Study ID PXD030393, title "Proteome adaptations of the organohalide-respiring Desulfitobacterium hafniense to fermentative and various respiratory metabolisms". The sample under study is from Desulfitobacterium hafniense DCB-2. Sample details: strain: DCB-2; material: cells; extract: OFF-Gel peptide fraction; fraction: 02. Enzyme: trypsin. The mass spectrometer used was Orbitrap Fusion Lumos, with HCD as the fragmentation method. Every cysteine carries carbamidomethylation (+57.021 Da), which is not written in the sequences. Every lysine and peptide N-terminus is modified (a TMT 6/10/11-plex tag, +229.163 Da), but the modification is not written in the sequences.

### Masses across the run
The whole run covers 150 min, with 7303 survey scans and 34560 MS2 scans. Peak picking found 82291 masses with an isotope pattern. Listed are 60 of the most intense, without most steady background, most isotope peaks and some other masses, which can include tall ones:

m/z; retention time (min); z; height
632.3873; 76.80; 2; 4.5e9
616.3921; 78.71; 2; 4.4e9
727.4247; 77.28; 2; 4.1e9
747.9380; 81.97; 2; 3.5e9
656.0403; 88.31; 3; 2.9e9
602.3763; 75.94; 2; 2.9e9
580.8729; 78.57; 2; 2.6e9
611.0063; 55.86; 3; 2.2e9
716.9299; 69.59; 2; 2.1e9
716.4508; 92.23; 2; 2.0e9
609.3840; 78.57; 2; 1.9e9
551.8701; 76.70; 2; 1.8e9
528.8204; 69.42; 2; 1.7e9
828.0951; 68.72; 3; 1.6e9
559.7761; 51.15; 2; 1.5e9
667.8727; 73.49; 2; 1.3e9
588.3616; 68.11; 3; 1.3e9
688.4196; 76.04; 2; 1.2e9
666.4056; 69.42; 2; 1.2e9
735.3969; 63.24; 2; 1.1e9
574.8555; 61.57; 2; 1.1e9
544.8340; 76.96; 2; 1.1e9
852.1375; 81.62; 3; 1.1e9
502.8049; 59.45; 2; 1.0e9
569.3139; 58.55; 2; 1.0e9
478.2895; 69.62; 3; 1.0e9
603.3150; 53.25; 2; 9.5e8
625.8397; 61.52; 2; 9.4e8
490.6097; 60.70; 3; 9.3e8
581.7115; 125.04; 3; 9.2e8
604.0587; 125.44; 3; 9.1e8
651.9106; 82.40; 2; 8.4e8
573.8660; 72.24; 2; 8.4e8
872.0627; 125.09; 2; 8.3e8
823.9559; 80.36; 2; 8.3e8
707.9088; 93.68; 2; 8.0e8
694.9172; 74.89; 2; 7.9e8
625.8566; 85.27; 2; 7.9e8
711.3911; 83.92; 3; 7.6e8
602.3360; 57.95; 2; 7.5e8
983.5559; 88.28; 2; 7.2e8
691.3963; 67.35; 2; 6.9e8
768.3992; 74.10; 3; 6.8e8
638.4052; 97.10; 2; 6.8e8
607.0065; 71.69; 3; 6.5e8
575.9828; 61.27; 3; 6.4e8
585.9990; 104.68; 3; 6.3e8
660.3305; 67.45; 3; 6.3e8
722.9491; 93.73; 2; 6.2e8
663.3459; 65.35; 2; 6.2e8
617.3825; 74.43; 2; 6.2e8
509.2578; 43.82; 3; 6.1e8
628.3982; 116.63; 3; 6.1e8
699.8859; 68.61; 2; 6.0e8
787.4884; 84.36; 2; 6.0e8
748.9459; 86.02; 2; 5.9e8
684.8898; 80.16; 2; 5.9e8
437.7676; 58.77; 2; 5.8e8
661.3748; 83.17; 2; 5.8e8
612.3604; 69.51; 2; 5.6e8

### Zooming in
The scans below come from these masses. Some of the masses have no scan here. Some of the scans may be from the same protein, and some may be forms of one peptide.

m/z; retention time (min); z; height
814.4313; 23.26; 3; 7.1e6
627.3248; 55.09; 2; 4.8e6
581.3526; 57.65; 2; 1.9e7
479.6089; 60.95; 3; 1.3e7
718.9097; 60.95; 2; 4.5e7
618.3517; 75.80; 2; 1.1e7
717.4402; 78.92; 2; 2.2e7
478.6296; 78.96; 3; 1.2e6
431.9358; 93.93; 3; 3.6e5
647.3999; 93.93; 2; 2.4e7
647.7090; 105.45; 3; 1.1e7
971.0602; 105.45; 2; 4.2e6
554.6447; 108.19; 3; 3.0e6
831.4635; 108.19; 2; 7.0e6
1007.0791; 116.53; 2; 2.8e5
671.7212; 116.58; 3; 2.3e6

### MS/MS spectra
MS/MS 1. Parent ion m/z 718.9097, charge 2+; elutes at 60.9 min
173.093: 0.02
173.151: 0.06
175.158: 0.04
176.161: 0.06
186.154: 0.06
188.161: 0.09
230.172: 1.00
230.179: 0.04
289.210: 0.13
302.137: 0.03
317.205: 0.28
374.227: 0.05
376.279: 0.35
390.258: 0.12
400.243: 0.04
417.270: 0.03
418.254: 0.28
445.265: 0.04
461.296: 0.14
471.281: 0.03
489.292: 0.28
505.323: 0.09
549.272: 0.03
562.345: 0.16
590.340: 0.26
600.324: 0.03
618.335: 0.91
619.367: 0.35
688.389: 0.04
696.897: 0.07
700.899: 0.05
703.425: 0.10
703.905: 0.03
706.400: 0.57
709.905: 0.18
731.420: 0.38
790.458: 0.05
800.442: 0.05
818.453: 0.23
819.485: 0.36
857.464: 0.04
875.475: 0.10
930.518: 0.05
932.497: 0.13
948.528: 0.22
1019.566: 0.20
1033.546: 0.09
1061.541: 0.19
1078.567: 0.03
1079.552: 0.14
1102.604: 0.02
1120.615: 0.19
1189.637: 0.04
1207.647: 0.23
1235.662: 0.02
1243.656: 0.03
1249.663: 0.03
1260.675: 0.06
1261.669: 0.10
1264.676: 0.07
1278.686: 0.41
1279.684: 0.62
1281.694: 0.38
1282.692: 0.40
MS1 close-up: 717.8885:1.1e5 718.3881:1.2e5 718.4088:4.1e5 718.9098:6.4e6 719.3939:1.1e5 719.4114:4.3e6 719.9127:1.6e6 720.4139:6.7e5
Interpretation: STAELSGGEK 99%
Protein: ABC transporter related (Dhaf_3888, B8FSB6)
Peak identities:
173.093: 0.02 = internal TA
173.151: 0.06 = none
175.158: 0.04 = none
176.161: 0.06 = none
186.154: 0.06 = none
188.161: 0.09 = none
230.172: 1.00 = whole tag
230.179: 0.04 = none
289.210: 0.13 = a1
302.137: 0.03 = internal TAE
317.205: 0.28 = b1
374.227: 0.05 = none
376.279: 0.35 = y1
390.258: 0.12 = a2
400.243: 0.04 = b2-H2O
417.270: 0.03 = none
418.254: 0.28 = b2
445.265: 0.04 = none
461.296: 0.14 = a3
471.281: 0.03 = b3-H2O
489.292: 0.28 = b3
505.323: 0.09 = y2
549.272: 0.03 = none
562.345: 0.16 = y3
590.340: 0.26 = a4
600.324: 0.03 = b4-H2O
618.335: 0.91 = b4
619.367: 0.35 = y4
688.389: 0.04 = y5-H2O
696.897: 0.07 = none
700.899: 0.05 = none
703.425: 0.10 = a5
703.905: 0.03 = none
706.400: 0.57 = y5
709.905: 0.18 = prec-H2O^2
731.420: 0.38 = b5
790.458: 0.05 = a6
800.442: 0.05 = b6-H2O
818.453: 0.23 = b6
819.485: 0.36 = y6
857.464: 0.04 = b7-H2O
875.475: 0.10 = b7
930.518: 0.05 = y7-H2O
932.497: 0.13 = b8
948.528: 0.22 = y7
1019.566: 0.20 = y8
1033.546: 0.09 = a9
1061.541: 0.19 = b9
1078.567: 0.03 = none
1079.552: 0.14 = none
1102.604: 0.02 = y9-H2O
1120.615: 0.19 = y9
1189.637: 0.04 = none
1207.647: 0.23 = none
1235.662: 0.02 = none
1243.656: 0.03 = none
1249.663: 0.03 = none
1260.675: 0.06 = none
1261.669: 0.10 = none
1264.676: 0.07 = none
1278.686: 0.41 = none
1279.684: 0.62 = none
1281.694: 0.38 = none
1282.692: 0.40 = none

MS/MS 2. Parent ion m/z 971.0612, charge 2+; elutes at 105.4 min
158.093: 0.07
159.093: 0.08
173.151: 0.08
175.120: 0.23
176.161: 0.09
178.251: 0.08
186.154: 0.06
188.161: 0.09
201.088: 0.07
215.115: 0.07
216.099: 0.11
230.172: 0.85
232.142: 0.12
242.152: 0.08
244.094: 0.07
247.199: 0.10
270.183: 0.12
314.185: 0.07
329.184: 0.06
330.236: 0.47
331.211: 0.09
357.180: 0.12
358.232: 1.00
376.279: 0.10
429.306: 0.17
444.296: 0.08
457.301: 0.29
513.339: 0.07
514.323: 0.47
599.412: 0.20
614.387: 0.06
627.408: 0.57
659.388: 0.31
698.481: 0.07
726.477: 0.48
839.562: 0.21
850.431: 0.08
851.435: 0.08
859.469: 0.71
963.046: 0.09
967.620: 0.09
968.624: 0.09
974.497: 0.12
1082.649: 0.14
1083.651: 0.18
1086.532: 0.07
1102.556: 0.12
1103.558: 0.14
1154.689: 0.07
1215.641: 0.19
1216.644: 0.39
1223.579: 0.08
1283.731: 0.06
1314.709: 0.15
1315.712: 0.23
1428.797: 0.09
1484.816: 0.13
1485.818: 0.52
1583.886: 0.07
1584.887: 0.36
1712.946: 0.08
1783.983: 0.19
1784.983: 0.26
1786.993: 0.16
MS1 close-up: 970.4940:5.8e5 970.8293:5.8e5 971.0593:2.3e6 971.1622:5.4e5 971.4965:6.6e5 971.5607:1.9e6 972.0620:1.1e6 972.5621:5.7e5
Interpretation: QVGLVLQDAESQIVGR 99%
Protein: ABC transporter related (Dhaf_3888, B8FSB6)
Peak identities:
158.093: 0.07 = y1-NH3
159.093: 0.08 = none
173.151: 0.08 = none
175.120: 0.23 = y1
176.161: 0.09 = none
178.251: 0.08 = none
186.154: 0.06 = none
188.161: 0.09 = none
201.088: 0.07 = internal AE
215.115: 0.07 = y2-NH3
216.099: 0.11 = internal SQ
230.172: 0.85 = whole tag
232.142: 0.12 = y2
242.152: 0.08 = internal LQ
244.094: 0.07 = internal QD
247.199: 0.10 = none
270.183: 0.12 = internal VGL
314.185: 0.07 = y3-NH3
329.184: 0.06 = internal SQI
330.236: 0.47 = a1
331.211: 0.09 = y3
357.180: 0.12 = internal LQD
358.232: 1.00 = b1
376.279: 0.10 = none
429.306: 0.17 = a2
444.296: 0.08 = y4
457.301: 0.29 = b2
513.339: 0.07 = none
514.323: 0.47 = b3
599.412: 0.20 = a4
614.387: 0.06 = none
627.408: 0.57 = b4
659.388: 0.31 = y6
698.481: 0.07 = a5
726.477: 0.48 = b5
839.562: 0.21 = b6
850.431: 0.08 = none
851.435: 0.08 = none
859.469: 0.71 = y8
963.046: 0.09 = none
967.620: 0.09 = b7
968.624: 0.09 = b7+i
974.497: 0.12 = y9
1082.649: 0.14 = b8
1083.651: 0.18 = b8+i
1086.532: 0.07 = none
1102.556: 0.12 = y10
1103.558: 0.14 = y10+i
1154.689: 0.07 = none
1215.641: 0.19 = y11
1216.644: 0.39 = none
1223.579: 0.08 = none
1283.731: 0.06 = none
1314.709: 0.15 = y12
1315.712: 0.23 = y12+i
1428.797: 0.09 = none
1484.816: 0.13 = y14
1485.818: 0.52 = none
1583.886: 0.07 = y15
1584.887: 0.36 = none
1712.946: 0.08 = none
1783.983: 0.19 = none
1784.983: 0.26 = none
1786.993: 0.16 = none

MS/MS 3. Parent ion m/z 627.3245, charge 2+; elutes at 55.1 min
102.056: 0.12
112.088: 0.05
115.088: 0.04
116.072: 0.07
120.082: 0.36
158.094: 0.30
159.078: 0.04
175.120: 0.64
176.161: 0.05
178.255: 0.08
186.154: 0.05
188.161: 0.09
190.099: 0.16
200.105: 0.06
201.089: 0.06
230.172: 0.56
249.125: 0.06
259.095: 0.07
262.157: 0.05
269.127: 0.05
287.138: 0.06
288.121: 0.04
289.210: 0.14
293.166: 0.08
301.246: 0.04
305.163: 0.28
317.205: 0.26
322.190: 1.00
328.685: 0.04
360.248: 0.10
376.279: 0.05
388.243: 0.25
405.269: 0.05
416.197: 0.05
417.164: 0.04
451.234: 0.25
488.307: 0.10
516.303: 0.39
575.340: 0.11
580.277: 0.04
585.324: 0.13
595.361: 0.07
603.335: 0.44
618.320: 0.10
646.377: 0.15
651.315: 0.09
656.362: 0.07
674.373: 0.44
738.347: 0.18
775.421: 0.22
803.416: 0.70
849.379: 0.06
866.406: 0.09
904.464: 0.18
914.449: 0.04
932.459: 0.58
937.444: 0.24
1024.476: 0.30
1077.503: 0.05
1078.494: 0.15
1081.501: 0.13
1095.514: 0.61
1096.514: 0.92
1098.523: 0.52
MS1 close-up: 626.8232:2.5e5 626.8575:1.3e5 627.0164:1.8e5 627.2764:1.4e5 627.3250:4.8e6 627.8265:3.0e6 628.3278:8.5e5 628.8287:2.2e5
Interpretation: SAQSAEEFR 99%
Protein: ABC transporter related (Dhaf_3888, B8FSB6)
Peak identities:
102.056: 0.12 = immonium E
112.088: 0.05 = immonium R-NH3
115.088: 0.04 = none
116.072: 0.07 = none
120.082: 0.36 = immonium F
158.094: 0.30 = y1-NH3
159.078: 0.04 = internal SA
175.120: 0.64 = y1
176.161: 0.05 = none
178.255: 0.08 = none
186.154: 0.05 = none
188.161: 0.09 = none
190.099: 0.16 = none
200.105: 0.06 = internal AQ
201.089: 0.06 = internal AE
230.172: 0.56 = whole tag
249.125: 0.06 = none
259.095: 0.07 = internal EE
262.157: 0.05 = none
269.127: 0.05 = internal AQS-H2O
287.138: 0.06 = internal AQS
288.121: 0.04 = internal SAE
289.210: 0.14 = a1
293.166: 0.08 = none
301.246: 0.04 = none
305.163: 0.28 = y2-NH3
317.205: 0.26 = b1
322.190: 1.00 = y2
328.685: 0.04 = none
360.248: 0.10 = a2
376.279: 0.05 = none
388.243: 0.25 = b2
405.269: 0.05 = none
416.197: 0.05 = none
417.164: 0.04 = internal SAEE
451.234: 0.25 = y3
488.307: 0.10 = a3
516.303: 0.39 = b3
575.340: 0.11 = a4
580.277: 0.04 = y4
585.324: 0.13 = b4-H2O
595.361: 0.07 = none
603.335: 0.44 = b4
618.320: 0.10 = prec-H2O^2
646.377: 0.15 = a5
651.315: 0.09 = y5
656.362: 0.07 = b5-H2O
674.373: 0.44 = b5
738.347: 0.18 = y6
775.421: 0.22 = a6
803.416: 0.70 = b6
849.379: 0.06 = y7-NH3
866.406: 0.09 = y7
904.464: 0.18 = a7
914.449: 0.04 = b7-H2O
932.459: 0.58 = b7
937.444: 0.24 = y8
1024.476: 0.30 = none
1077.503: 0.05 = none
1078.494: 0.15 = none
1081.501: 0.13 = none
1095.514: 0.61 = none
1096.514: 0.92 = none
1098.523: 0.52 = none

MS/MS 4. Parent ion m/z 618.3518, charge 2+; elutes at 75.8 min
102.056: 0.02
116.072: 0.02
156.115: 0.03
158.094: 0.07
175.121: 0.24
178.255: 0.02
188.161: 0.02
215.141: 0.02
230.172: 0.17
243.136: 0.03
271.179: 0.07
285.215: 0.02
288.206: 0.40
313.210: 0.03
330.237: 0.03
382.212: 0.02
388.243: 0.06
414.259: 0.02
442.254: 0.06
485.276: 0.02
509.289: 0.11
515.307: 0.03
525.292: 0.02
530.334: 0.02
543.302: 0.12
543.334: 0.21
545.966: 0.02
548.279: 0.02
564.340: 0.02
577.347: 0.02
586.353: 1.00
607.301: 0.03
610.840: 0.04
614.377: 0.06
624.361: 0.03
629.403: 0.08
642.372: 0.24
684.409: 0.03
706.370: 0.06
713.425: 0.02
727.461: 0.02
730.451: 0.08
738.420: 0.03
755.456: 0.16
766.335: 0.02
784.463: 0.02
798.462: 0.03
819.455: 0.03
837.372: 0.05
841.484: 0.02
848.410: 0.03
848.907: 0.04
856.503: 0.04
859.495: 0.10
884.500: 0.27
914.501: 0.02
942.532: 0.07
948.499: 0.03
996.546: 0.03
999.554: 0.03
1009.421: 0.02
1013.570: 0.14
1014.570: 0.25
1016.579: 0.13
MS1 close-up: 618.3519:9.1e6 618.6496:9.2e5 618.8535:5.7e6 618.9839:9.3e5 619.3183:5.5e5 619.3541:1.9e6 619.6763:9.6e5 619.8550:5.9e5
Interpretation: M[+15.9949]ETVIELR 99%
Protein: ABC transporter related (Dhaf_3888, B8FSB6)
Peak identities:
102.056: 0.02 = immonium E
116.072: 0.02 = none
156.115: 0.03 = none
158.094: 0.07 = y1-NH3
175.121: 0.24 = y1
178.255: 0.02 = none
188.161: 0.02 = none
215.141: 0.02 = none
230.172: 0.17 = whole tag
243.136: 0.03 = none
271.179: 0.07 = y2-NH3
285.215: 0.02 = none
288.206: 0.40 = y2
313.210: 0.03 = none
330.237: 0.03 = none
382.212: 0.02 = none
388.243: 0.06 = none
414.259: 0.02 = none
442.254: 0.06 = b2-CH4SO
485.276: 0.02 = none
509.289: 0.11 = none
515.307: 0.03 = none
525.292: 0.02 = none
530.334: 0.02 = y4
543.302: 0.12 = b3-CH4SO
543.334: 0.21 = none
545.966: 0.02 = none
548.279: 0.02 = none
564.340: 0.02 = none
577.347: 0.02 = none
586.353: 1.00 = prec-CH4SO^2
607.301: 0.03 = b3
610.840: 0.04 = none
614.377: 0.06 = none
624.361: 0.03 = none
629.403: 0.08 = y5
642.372: 0.24 = b4-CH4SO
684.409: 0.03 = none
706.370: 0.06 = b4
713.425: 0.02 = y6-NH3
727.461: 0.02 = none
730.451: 0.08 = y6
738.420: 0.03 = none
755.456: 0.16 = b5-CH4SO
766.335: 0.02 = none
784.463: 0.02 = none
798.462: 0.03 = none
819.455: 0.03 = b5
837.372: 0.05 = none
841.484: 0.02 = y7-H2O
848.410: 0.03 = none
848.907: 0.04 = none
856.503: 0.04 = none
859.495: 0.10 = y7
884.500: 0.27 = b6-CH4SO
914.501: 0.02 = none
942.532: 0.07 = none
948.499: 0.03 = b6
996.546: 0.03 = none
999.554: 0.03 = none
1009.421: 0.02 = none
1013.570: 0.14 = none
1014.570: 0.25 = none
1016.579: 0.13 = none

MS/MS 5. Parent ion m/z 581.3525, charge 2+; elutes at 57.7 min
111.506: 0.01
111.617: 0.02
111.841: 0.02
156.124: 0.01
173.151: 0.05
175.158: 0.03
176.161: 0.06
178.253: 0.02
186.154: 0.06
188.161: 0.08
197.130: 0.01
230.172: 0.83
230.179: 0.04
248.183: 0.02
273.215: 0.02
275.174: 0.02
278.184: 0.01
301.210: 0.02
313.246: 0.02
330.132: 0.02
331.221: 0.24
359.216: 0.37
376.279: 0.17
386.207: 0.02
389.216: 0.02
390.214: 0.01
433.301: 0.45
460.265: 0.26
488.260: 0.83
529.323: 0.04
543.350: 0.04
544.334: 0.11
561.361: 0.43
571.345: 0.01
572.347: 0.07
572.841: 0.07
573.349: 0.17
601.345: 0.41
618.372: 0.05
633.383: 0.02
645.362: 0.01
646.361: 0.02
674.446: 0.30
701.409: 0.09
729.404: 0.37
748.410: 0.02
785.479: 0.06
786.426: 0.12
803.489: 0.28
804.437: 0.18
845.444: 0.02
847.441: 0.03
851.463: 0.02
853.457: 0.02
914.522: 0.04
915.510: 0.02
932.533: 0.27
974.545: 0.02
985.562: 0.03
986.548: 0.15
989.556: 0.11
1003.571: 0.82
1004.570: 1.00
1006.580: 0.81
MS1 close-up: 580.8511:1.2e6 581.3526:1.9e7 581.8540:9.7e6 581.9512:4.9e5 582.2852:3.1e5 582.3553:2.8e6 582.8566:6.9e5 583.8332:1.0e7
Interpretation: unassigned

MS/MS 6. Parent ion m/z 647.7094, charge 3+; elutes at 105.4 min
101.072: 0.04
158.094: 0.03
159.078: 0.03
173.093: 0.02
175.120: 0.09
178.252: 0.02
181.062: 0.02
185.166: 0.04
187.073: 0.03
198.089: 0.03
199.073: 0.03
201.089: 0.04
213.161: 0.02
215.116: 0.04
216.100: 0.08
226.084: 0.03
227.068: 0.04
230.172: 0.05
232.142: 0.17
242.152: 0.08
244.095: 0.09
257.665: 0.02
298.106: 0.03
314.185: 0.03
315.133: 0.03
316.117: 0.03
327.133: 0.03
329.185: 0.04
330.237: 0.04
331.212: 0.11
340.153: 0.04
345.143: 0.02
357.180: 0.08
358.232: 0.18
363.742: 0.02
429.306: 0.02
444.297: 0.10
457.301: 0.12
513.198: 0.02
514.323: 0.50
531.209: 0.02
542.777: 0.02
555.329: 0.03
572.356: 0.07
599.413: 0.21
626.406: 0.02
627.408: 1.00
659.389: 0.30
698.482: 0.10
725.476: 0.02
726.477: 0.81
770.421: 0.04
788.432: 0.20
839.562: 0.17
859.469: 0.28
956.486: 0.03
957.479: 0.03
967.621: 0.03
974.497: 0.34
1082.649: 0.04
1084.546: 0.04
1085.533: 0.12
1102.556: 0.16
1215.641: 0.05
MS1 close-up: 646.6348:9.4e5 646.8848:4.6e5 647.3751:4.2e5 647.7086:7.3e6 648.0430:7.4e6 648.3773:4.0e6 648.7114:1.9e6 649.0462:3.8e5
Same neutral mass as scan 2, at another charge and at about the same time. The peaks in common include scan 2's y2, y3, y4, y6, y8, y9, y10 and y11.
Interpretation: QVGLVLQDAESQIVGR 99%
Protein: ABC transporter related (Dhaf_3888, B8FSB6)
Peak identities:
101.072: 0.04 = immonium Q
158.094: 0.03 = y1-NH3
159.078: 0.03 = internal DA-CO
173.093: 0.02 = internal AE-CO
175.120: 0.09 = y1
178.252: 0.02 = none
181.062: 0.02 = none
185.166: 0.04 = internal LV-CO
187.073: 0.03 = internal DA
198.089: 0.03 = internal SQ-H2O
199.073: 0.03 = none
201.089: 0.04 = internal AE
213.161: 0.02 = internal LV
215.116: 0.04 = y2-NH3
216.100: 0.08 = internal SQ
226.084: 0.03 = none
227.068: 0.04 = none
230.172: 0.05 = whole tag
232.142: 0.17 = y2
242.152: 0.08 = internal LQ
244.095: 0.09 = internal QD
257.665: 0.02 = none
298.106: 0.03 = internal DAE-H2O
314.185: 0.03 = y3-NH3
315.133: 0.03 = internal QDA
316.117: 0.03 = internal DAE
327.133: 0.03 = internal ESQ-H2O
329.185: 0.04 = internal SQI
330.237: 0.04 = a1
331.212: 0.11 = y3
340.153: 0.04 = none
345.143: 0.02 = internal ESQ
357.180: 0.08 = internal LQD
358.232: 0.18 = b1
363.742: 0.02 = none
429.306: 0.02 = a2
444.297: 0.10 = y4
457.301: 0.12 = b2
513.198: 0.02 = none
514.323: 0.50 = b3
531.209: 0.02 = none
542.777: 0.02 = y10-H2O^2
555.329: 0.03 = y5-NH3
572.356: 0.07 = y5
599.413: 0.21 = a4
626.406: 0.02 = none
627.408: 1.00 = b4
659.389: 0.30 = y6
698.482: 0.10 = a5
725.476: 0.02 = none
726.477: 0.81 = b5
770.421: 0.04 = y7-H2O
788.432: 0.20 = y7
839.562: 0.17 = b6
859.469: 0.28 = y8
956.486: 0.03 = y9-H2O
957.479: 0.03 = y9-NH3
967.621: 0.03 = b7
974.497: 0.34 = y9
1082.649: 0.04 = b8
1084.546: 0.04 = y10-H2O
1085.533: 0.12 = y10-NH3
1102.556: 0.16 = y10
1215.641: 0.05 = y11

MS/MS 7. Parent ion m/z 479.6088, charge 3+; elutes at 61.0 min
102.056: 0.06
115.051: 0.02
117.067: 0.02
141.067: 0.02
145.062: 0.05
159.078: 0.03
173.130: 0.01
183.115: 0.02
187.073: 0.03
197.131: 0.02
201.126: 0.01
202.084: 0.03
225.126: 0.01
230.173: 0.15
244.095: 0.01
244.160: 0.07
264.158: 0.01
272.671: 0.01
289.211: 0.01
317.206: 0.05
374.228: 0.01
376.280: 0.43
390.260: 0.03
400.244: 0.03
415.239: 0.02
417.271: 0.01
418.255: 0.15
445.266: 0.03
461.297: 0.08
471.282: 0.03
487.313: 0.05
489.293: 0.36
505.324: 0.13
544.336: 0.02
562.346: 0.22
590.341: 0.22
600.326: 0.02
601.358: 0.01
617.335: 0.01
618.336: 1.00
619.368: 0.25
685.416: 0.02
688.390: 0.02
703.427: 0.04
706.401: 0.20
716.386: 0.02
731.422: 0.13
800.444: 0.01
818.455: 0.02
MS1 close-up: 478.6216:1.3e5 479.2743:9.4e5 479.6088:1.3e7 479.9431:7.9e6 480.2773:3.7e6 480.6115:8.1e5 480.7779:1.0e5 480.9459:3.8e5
The same neutral mass as scan 1, in a different charge state and at about the same time. Shared peaks include that scan's b4, b5, b6, y1, y2, y3, y4 and y5.
Interpretation: STAELSGGEK 99%
Protein: ABC transporter related (Dhaf_3888, B8FSB6)
Peak identities:
102.056: 0.06 = immonium E
115.051: 0.02 = internal GG
117.067: 0.02 = internal SG-CO
141.067: 0.02 = none
145.062: 0.05 = internal SG
159.078: 0.03 = internal GE-CO
173.130: 0.01 = internal LS-CO
183.115: 0.02 = internal LS-H2O
187.073: 0.03 = internal GE
197.131: 0.02 = none
201.126: 0.01 = internal LS
202.084: 0.03 = internal SGG
225.126: 0.01 = none
230.173: 0.15 = whole tag
244.095: 0.01 = internal GGE
244.160: 0.07 = y2-H2O^2
264.158: 0.01 = none
272.671: 0.01 = y3-H2O^2
289.211: 0.01 = a1
317.206: 0.05 = b1
374.228: 0.01 = none
376.280: 0.43 = y1
390.260: 0.03 = a2
400.244: 0.03 = b2-H2O
415.239: 0.02 = none
417.271: 0.01 = none
418.255: 0.15 = b2
445.266: 0.03 = none
461.297: 0.08 = a3
471.282: 0.03 = b3-H2O
487.313: 0.05 = y2-H2O
489.293: 0.36 = b3
505.324: 0.13 = y2
544.336: 0.02 = y3-H2O
562.346: 0.22 = y3
590.341: 0.22 = a4
600.326: 0.02 = b4-H2O
601.358: 0.01 = y4-H2O
617.335: 0.01 = none
618.336: 1.00 = b4
619.368: 0.25 = y4
685.416: 0.02 = none
688.390: 0.02 = y5-H2O
703.427: 0.04 = a5
706.401: 0.20 = y5
716.386: 0.02 = none
731.422: 0.13 = b5
800.444: 0.01 = b6-H2O
818.455: 0.02 = b6

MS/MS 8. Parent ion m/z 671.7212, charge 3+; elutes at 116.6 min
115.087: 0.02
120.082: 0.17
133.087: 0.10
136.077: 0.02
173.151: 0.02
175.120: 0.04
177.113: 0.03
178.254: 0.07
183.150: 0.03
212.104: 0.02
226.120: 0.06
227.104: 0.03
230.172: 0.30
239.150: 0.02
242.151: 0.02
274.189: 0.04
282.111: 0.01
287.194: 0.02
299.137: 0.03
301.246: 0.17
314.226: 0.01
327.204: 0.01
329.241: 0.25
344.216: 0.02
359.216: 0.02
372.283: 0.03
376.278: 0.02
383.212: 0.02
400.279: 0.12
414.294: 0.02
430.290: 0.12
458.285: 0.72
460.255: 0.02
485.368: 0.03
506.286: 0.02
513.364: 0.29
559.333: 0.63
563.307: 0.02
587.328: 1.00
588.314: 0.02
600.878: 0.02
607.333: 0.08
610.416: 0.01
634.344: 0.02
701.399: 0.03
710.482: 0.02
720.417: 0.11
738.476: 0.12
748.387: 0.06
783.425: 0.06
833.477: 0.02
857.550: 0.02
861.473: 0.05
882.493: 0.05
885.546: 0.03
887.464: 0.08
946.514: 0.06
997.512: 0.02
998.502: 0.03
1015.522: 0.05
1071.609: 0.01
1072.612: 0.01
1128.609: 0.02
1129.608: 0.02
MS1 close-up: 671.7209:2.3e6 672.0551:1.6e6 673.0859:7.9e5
Interpretation: GLIPQFLQGELQGEVR 99%
Protein: ABC transporter related (Dhaf_3888, B8FSB6)
Peak identities:
115.087: 0.02 = none
120.082: 0.17 = immonium F
133.087: 0.10 = none
136.077: 0.02 = none
173.151: 0.02 = none
175.120: 0.04 = y1
177.113: 0.03 = none
178.254: 0.07 = none
183.150: 0.03 = none
212.104: 0.02 = none
226.120: 0.06 = none
227.104: 0.03 = none
230.172: 0.30 = whole tag
239.150: 0.02 = none
242.151: 0.02 = none
274.189: 0.04 = y2
282.111: 0.01 = none
287.194: 0.02 = b1
299.137: 0.03 = none
301.246: 0.17 = none
314.226: 0.01 = none
327.204: 0.01 = none
329.241: 0.25 = none
344.216: 0.02 = none
359.216: 0.02 = none
372.283: 0.03 = a2
376.278: 0.02 = none
383.212: 0.02 = none
400.279: 0.12 = b2
414.294: 0.02 = none
430.290: 0.12 = none
458.285: 0.72 = none
460.255: 0.02 = y4
485.368: 0.03 = a3
506.286: 0.02 = none
513.364: 0.29 = b3
559.333: 0.63 = none
563.307: 0.02 = none
587.328: 1.00 = none
588.314: 0.02 = y5
600.878: 0.02 = none
607.333: 0.08 = none
610.416: 0.01 = b4
634.344: 0.02 = none
701.399: 0.03 = y6
710.482: 0.02 = a5
720.417: 0.11 = none
738.476: 0.12 = b5
748.387: 0.06 = none
783.425: 0.06 = none
833.477: 0.02 = none
857.550: 0.02 = a6
861.473: 0.05 = none
882.493: 0.05 = none
885.546: 0.03 = b6
887.464: 0.08 = y8
946.514: 0.06 = none
997.512: 0.02 = y9-H2O
998.502: 0.03 = y9-NH3
1015.522: 0.05 = y9
1071.609: 0.01 = none
1072.612: 0.01 = none
1128.609: 0.02 = y10
1129.608: 0.02 = y10+i

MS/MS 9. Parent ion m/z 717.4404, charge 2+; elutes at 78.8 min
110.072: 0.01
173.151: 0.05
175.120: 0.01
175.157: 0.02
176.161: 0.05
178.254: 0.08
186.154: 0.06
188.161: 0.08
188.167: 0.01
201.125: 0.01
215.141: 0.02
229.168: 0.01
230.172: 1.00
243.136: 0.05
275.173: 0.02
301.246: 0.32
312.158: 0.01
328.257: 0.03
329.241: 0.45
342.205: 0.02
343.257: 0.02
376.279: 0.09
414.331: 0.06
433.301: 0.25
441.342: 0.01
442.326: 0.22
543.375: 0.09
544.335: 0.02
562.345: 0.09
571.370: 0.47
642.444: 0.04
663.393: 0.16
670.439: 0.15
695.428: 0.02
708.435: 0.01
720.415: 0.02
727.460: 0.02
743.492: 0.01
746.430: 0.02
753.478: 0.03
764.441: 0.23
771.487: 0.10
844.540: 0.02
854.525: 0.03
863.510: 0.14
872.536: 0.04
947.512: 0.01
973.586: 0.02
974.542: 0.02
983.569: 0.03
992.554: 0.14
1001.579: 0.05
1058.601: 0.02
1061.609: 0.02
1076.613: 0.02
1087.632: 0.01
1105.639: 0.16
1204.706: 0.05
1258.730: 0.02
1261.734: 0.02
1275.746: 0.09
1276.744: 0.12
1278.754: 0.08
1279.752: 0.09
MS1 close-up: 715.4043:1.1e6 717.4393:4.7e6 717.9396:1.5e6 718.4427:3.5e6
Interpretation: VIEVTTEGK 99%
Protein: GerMN domain-containing protein (Dhaf_0896, B8FY72)
Peak identities:
110.072: 0.01 = none
173.151: 0.05 = none
175.120: 0.01 = none
175.157: 0.02 = none
176.161: 0.05 = none
178.254: 0.08 = none
186.154: 0.06 = none
188.161: 0.08 = none
188.167: 0.01 = none
201.125: 0.01 = internal VT
215.141: 0.02 = internal IE-CO
229.168: 0.01 = none
230.172: 1.00 = whole tag
243.136: 0.05 = internal IE
275.173: 0.02 = none
301.246: 0.32 = a1
312.158: 0.01 = none
328.257: 0.03 = none
329.241: 0.45 = b1
342.205: 0.02 = internal IEV
343.257: 0.02 = none
376.279: 0.09 = y1
414.331: 0.06 = a2
433.301: 0.25 = y2
441.342: 0.01 = none
442.326: 0.22 = b2
543.375: 0.09 = a3
544.335: 0.02 = y3-H2O
562.345: 0.09 = y3
571.370: 0.47 = b3
642.444: 0.04 = a4
663.393: 0.16 = y4
670.439: 0.15 = b4
695.428: 0.02 = none
708.435: 0.01 = prec-H2O^2
720.415: 0.02 = none
727.460: 0.02 = none
743.492: 0.01 = a5
746.430: 0.02 = y5-H2O
753.478: 0.03 = b5-H2O
764.441: 0.23 = y5
771.487: 0.10 = b5
844.540: 0.02 = a6
854.525: 0.03 = b6-H2O
863.510: 0.14 = y6
872.536: 0.04 = b6
947.512: 0.01 = none
973.586: 0.02 = a7
974.542: 0.02 = y7-H2O
983.569: 0.03 = b7-H2O
992.554: 0.14 = y7
1001.579: 0.05 = b7
1058.601: 0.02 = b8
1061.609: 0.02 = none
1076.613: 0.02 = none
1087.632: 0.01 = y8-H2O
1105.639: 0.16 = y8
1204.706: 0.05 = none
1258.730: 0.02 = none
1261.734: 0.02 = none
1275.746: 0.09 = none
1276.744: 0.12 = none
1278.754: 0.08 = none
1279.752: 0.09 = none

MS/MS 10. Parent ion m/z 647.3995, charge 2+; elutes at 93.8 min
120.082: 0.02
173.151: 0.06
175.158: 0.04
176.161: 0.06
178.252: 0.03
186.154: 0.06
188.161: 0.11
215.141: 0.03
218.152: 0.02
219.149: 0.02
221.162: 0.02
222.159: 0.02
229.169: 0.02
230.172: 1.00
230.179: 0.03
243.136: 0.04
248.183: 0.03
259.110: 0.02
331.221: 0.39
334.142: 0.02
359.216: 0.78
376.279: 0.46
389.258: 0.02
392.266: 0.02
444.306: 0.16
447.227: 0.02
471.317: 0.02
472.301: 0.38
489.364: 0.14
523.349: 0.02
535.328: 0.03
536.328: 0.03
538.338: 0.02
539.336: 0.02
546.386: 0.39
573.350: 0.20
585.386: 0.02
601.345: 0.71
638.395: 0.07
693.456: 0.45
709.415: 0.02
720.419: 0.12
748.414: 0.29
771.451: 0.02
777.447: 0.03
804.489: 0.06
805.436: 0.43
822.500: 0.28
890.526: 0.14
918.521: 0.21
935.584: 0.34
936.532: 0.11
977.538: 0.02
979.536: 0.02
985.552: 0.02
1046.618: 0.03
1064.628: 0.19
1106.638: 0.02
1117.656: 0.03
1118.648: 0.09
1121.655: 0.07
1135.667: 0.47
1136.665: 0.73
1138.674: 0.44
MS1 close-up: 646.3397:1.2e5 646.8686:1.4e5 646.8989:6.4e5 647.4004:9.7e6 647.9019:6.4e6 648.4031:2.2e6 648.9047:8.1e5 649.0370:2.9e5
Interpretation: ELEFGLK 99%
Protein: ABC transporter related (Dhaf_3888, B8FSB6)
Peak identities:
120.082: 0.02 = immonium F
173.151: 0.06 = none
175.158: 0.04 = none
176.161: 0.06 = none
178.252: 0.03 = none
186.154: 0.06 = none
188.161: 0.11 = none
215.141: 0.03 = internal LE-CO
218.152: 0.02 = none
219.149: 0.02 = none
221.162: 0.02 = none
222.159: 0.02 = none
229.169: 0.02 = none
230.172: 1.00 = whole tag
230.179: 0.03 = none
243.136: 0.04 = internal LE
248.183: 0.03 = none
259.110: 0.02 = none
331.221: 0.39 = a1
334.142: 0.02 = internal EFG
359.216: 0.78 = b1
376.279: 0.46 = y1
389.258: 0.02 = none
392.266: 0.02 = none
444.306: 0.16 = a2
447.227: 0.02 = internal LEFG
471.317: 0.02 = none
472.301: 0.38 = b2
489.364: 0.14 = y2
523.349: 0.02 = none
535.328: 0.03 = none
536.328: 0.03 = none
538.338: 0.02 = none
539.336: 0.02 = none
546.386: 0.39 = y3
573.350: 0.20 = a3
585.386: 0.02 = none
601.345: 0.71 = b3
638.395: 0.07 = prec-H2O^2
693.456: 0.45 = y4
709.415: 0.02 = none
720.419: 0.12 = a4
748.414: 0.29 = b4
771.451: 0.02 = none
777.447: 0.03 = a5
804.489: 0.06 = y5-H2O
805.436: 0.43 = b5
822.500: 0.28 = y5
890.526: 0.14 = a6
918.521: 0.21 = b6
935.584: 0.34 = y6
936.532: 0.11 = none
977.538: 0.02 = none
979.536: 0.02 = none
985.552: 0.02 = none
1046.618: 0.03 = none
1064.628: 0.19 = none
1106.638: 0.02 = none
1117.656: 0.03 = none
1118.648: 0.09 = none
1121.655: 0.07 = none
1135.667: 0.47 = none
1136.665: 0.73 = none
1138.674: 0.44 = none

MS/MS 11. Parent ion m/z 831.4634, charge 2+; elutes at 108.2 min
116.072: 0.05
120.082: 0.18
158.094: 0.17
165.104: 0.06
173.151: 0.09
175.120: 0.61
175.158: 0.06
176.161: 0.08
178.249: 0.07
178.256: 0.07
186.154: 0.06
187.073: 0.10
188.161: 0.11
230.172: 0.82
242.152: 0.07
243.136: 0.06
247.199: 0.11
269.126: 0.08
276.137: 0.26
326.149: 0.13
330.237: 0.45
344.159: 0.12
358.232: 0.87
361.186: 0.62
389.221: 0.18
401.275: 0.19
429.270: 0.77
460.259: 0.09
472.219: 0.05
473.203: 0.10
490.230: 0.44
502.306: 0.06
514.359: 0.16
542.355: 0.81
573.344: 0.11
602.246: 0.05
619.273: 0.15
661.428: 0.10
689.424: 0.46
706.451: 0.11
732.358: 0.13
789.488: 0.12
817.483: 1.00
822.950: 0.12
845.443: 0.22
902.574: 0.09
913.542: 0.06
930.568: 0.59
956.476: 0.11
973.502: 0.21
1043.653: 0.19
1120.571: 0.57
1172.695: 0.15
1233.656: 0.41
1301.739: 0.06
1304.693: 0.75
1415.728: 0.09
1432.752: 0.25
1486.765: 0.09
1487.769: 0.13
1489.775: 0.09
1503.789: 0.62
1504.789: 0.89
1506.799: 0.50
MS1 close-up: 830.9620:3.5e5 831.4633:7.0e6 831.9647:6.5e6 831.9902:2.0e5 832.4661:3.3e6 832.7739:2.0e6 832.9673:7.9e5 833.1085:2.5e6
Interpretation: QALFQLIEEGER 99%
Protein: ABC transporter related (Dhaf_3888, B8FSB6)
Peak identities:
116.072: 0.05 = none
120.082: 0.18 = immonium F
158.094: 0.17 = y1-NH3
165.104: 0.06 = none
173.151: 0.09 = none
175.120: 0.61 = y1
175.158: 0.06 = none
176.161: 0.08 = none
178.249: 0.07 = none
178.256: 0.07 = none
186.154: 0.06 = none
187.073: 0.10 = internal EG
188.161: 0.11 = none
230.172: 0.82 = whole tag
242.152: 0.07 = internal QL
243.136: 0.06 = internal IE
247.199: 0.11 = none
269.126: 0.08 = none
276.137: 0.26 = internal FQ
326.149: 0.13 = none
330.237: 0.45 = a1
344.159: 0.12 = y3-NH3
358.232: 0.87 = b1
361.186: 0.62 = y3
389.221: 0.18 = internal LFQ
401.275: 0.19 = a2
429.270: 0.77 = b2
460.259: 0.09 = internal ALFQ
472.219: 0.05 = y4-H2O
473.203: 0.10 = y4-NH3
490.230: 0.44 = y4
502.306: 0.06 = internal LFQL
514.359: 0.16 = a3
542.355: 0.81 = b3
573.344: 0.11 = none
602.246: 0.05 = y5-NH3
619.273: 0.15 = y5
661.428: 0.10 = a4
689.424: 0.46 = b4
706.451: 0.11 = none
732.358: 0.13 = y6
789.488: 0.12 = a5
817.483: 1.00 = b5
822.950: 0.12 = prec-NH3^2
845.443: 0.22 = y7
902.574: 0.09 = a6
913.542: 0.06 = b6-NH3
930.568: 0.59 = b6
956.476: 0.11 = y8-NH3
973.502: 0.21 = y8
1043.653: 0.19 = b7
1120.571: 0.57 = y9
1172.695: 0.15 = b8
1233.656: 0.41 = y10
1301.739: 0.06 = b9
1304.693: 0.75 = y11
1415.728: 0.09 = none
1432.752: 0.25 = none
1486.765: 0.09 = none
1487.769: 0.13 = none
1489.775: 0.09 = none
1503.789: 0.62 = none
1504.789: 0.89 = none
1506.799: 0.50 = none

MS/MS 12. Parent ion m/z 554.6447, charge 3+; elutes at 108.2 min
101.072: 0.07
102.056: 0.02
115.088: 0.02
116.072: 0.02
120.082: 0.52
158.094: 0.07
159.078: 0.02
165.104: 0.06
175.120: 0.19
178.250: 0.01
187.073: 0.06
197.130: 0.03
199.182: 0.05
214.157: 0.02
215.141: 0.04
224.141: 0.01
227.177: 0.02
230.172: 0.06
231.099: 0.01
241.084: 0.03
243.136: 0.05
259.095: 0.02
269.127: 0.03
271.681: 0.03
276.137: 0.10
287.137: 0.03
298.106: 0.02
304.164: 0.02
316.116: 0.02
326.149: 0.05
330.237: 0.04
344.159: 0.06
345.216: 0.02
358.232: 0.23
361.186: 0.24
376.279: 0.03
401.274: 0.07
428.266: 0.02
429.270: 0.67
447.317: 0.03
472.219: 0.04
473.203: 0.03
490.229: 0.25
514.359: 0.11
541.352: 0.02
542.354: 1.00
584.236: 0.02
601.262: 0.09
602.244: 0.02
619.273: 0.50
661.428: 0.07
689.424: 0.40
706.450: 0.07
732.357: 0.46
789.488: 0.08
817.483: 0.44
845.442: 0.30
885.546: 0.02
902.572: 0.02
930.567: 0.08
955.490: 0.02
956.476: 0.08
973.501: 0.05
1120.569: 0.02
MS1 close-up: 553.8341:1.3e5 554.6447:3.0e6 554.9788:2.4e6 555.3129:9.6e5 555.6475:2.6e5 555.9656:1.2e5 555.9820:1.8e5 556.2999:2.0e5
The same neutral mass as scan 11, in a different charge state and at about the same time. Recurring here: that scan's y1, y3, y4, y5, y6, y7, y8 and y9.
Interpretation: QALFQLIEEGER 99%
Protein: ABC transporter related (Dhaf_3888, B8FSB6)
Peak identities:
101.072: 0.07 = immonium Q
102.056: 0.02 = immonium E
115.088: 0.02 = none
116.072: 0.02 = none
120.082: 0.52 = immonium F
158.094: 0.07 = y1-NH3
159.078: 0.02 = internal EG-CO
165.104: 0.06 = none
175.120: 0.19 = y1
178.250: 0.01 = none
187.073: 0.06 = internal EG
197.130: 0.03 = none
199.182: 0.05 = internal LI-CO
214.157: 0.02 = none
215.141: 0.04 = internal IE-CO
224.141: 0.01 = none
227.177: 0.02 = internal LI
230.172: 0.06 = whole tag
231.099: 0.01 = internal EE-CO
241.084: 0.03 = internal EE-H2O
243.136: 0.05 = internal IE
259.095: 0.02 = internal EE
269.127: 0.03 = none
271.681: 0.03 = none
276.137: 0.10 = internal FQ
287.137: 0.03 = y2-NH3
298.106: 0.02 = internal EEG-H2O
304.164: 0.02 = y2
316.116: 0.02 = internal EEG
326.149: 0.05 = none
330.237: 0.04 = a1
344.159: 0.06 = y3-NH3
345.216: 0.02 = none
358.232: 0.23 = b1
361.186: 0.24 = y3
376.279: 0.03 = none
401.274: 0.07 = a2
428.266: 0.02 = none
429.270: 0.67 = b2
447.317: 0.03 = none
472.219: 0.04 = y4-H2O
473.203: 0.03 = y4-NH3
490.229: 0.25 = y4
514.359: 0.11 = a3
541.352: 0.02 = none
542.354: 1.00 = b3
584.236: 0.02 = none
601.262: 0.09 = y5-H2O
602.244: 0.02 = y5-NH3
619.273: 0.50 = y5
661.428: 0.07 = a4
689.424: 0.40 = b4
706.450: 0.07 = none
732.357: 0.46 = y6
789.488: 0.08 = a5
817.483: 0.44 = b5
845.442: 0.30 = y7
885.546: 0.02 = none
902.572: 0.02 = a6
930.567: 0.08 = b6
955.490: 0.02 = y8-H2O
956.476: 0.08 = y8-NH3
973.501: 0.05 = y8
1120.569: 0.02 = y9

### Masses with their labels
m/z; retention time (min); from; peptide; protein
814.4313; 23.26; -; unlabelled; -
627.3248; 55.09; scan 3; SAQSAEEFR; ABC transporter related (B8FSB6)
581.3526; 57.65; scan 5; unlabelled; -
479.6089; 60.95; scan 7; STAELSGGEK; ABC transporter related (B8FSB6)
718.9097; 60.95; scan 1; STAELSGGEK; ABC transporter related (B8FSB6)
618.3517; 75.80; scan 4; M[+15.9949]ETVIELR; ABC transporter related (B8FSB6)
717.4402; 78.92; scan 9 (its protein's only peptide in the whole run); VIEVTTEGK; GerMN domain-containing protein (B8FY72) (rests on one peptide)
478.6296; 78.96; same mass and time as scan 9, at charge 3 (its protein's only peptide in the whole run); VIEVTTEGK; GerMN domain-containing protein (B8FY72) (rests on one peptide)
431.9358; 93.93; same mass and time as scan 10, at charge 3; ELEFGLK; ABC transporter related (B8FSB6)
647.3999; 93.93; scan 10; ELEFGLK; ABC transporter related (B8FSB6)
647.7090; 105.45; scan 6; QVGLVLQDAESQIVGR; ABC transporter related (B8FSB6)
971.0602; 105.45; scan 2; QVGLVLQDAESQIVGR; ABC transporter related (B8FSB6)
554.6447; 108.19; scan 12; QALFQLIEEGER; ABC transporter related (B8FSB6)
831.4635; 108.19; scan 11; QALFQLIEEGER; ABC transporter related (B8FSB6)
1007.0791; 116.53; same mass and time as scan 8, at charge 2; GLIPQFLQGELQGEVR; ABC transporter related (B8FSB6)
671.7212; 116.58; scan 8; GLIPQFLQGELQGEVR; ABC transporter related (B8FSB6)

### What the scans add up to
- Scans 1, 2, 3, 4, 6, 7, 8, 10, 11 and 12: 7 peptides of ABC transporter related (Dhaf_3888, B8FSB6). These scans cover residues 1-8, 54-69, 86-101, 141-150, 414-420 and 569-589 of its 593 residues.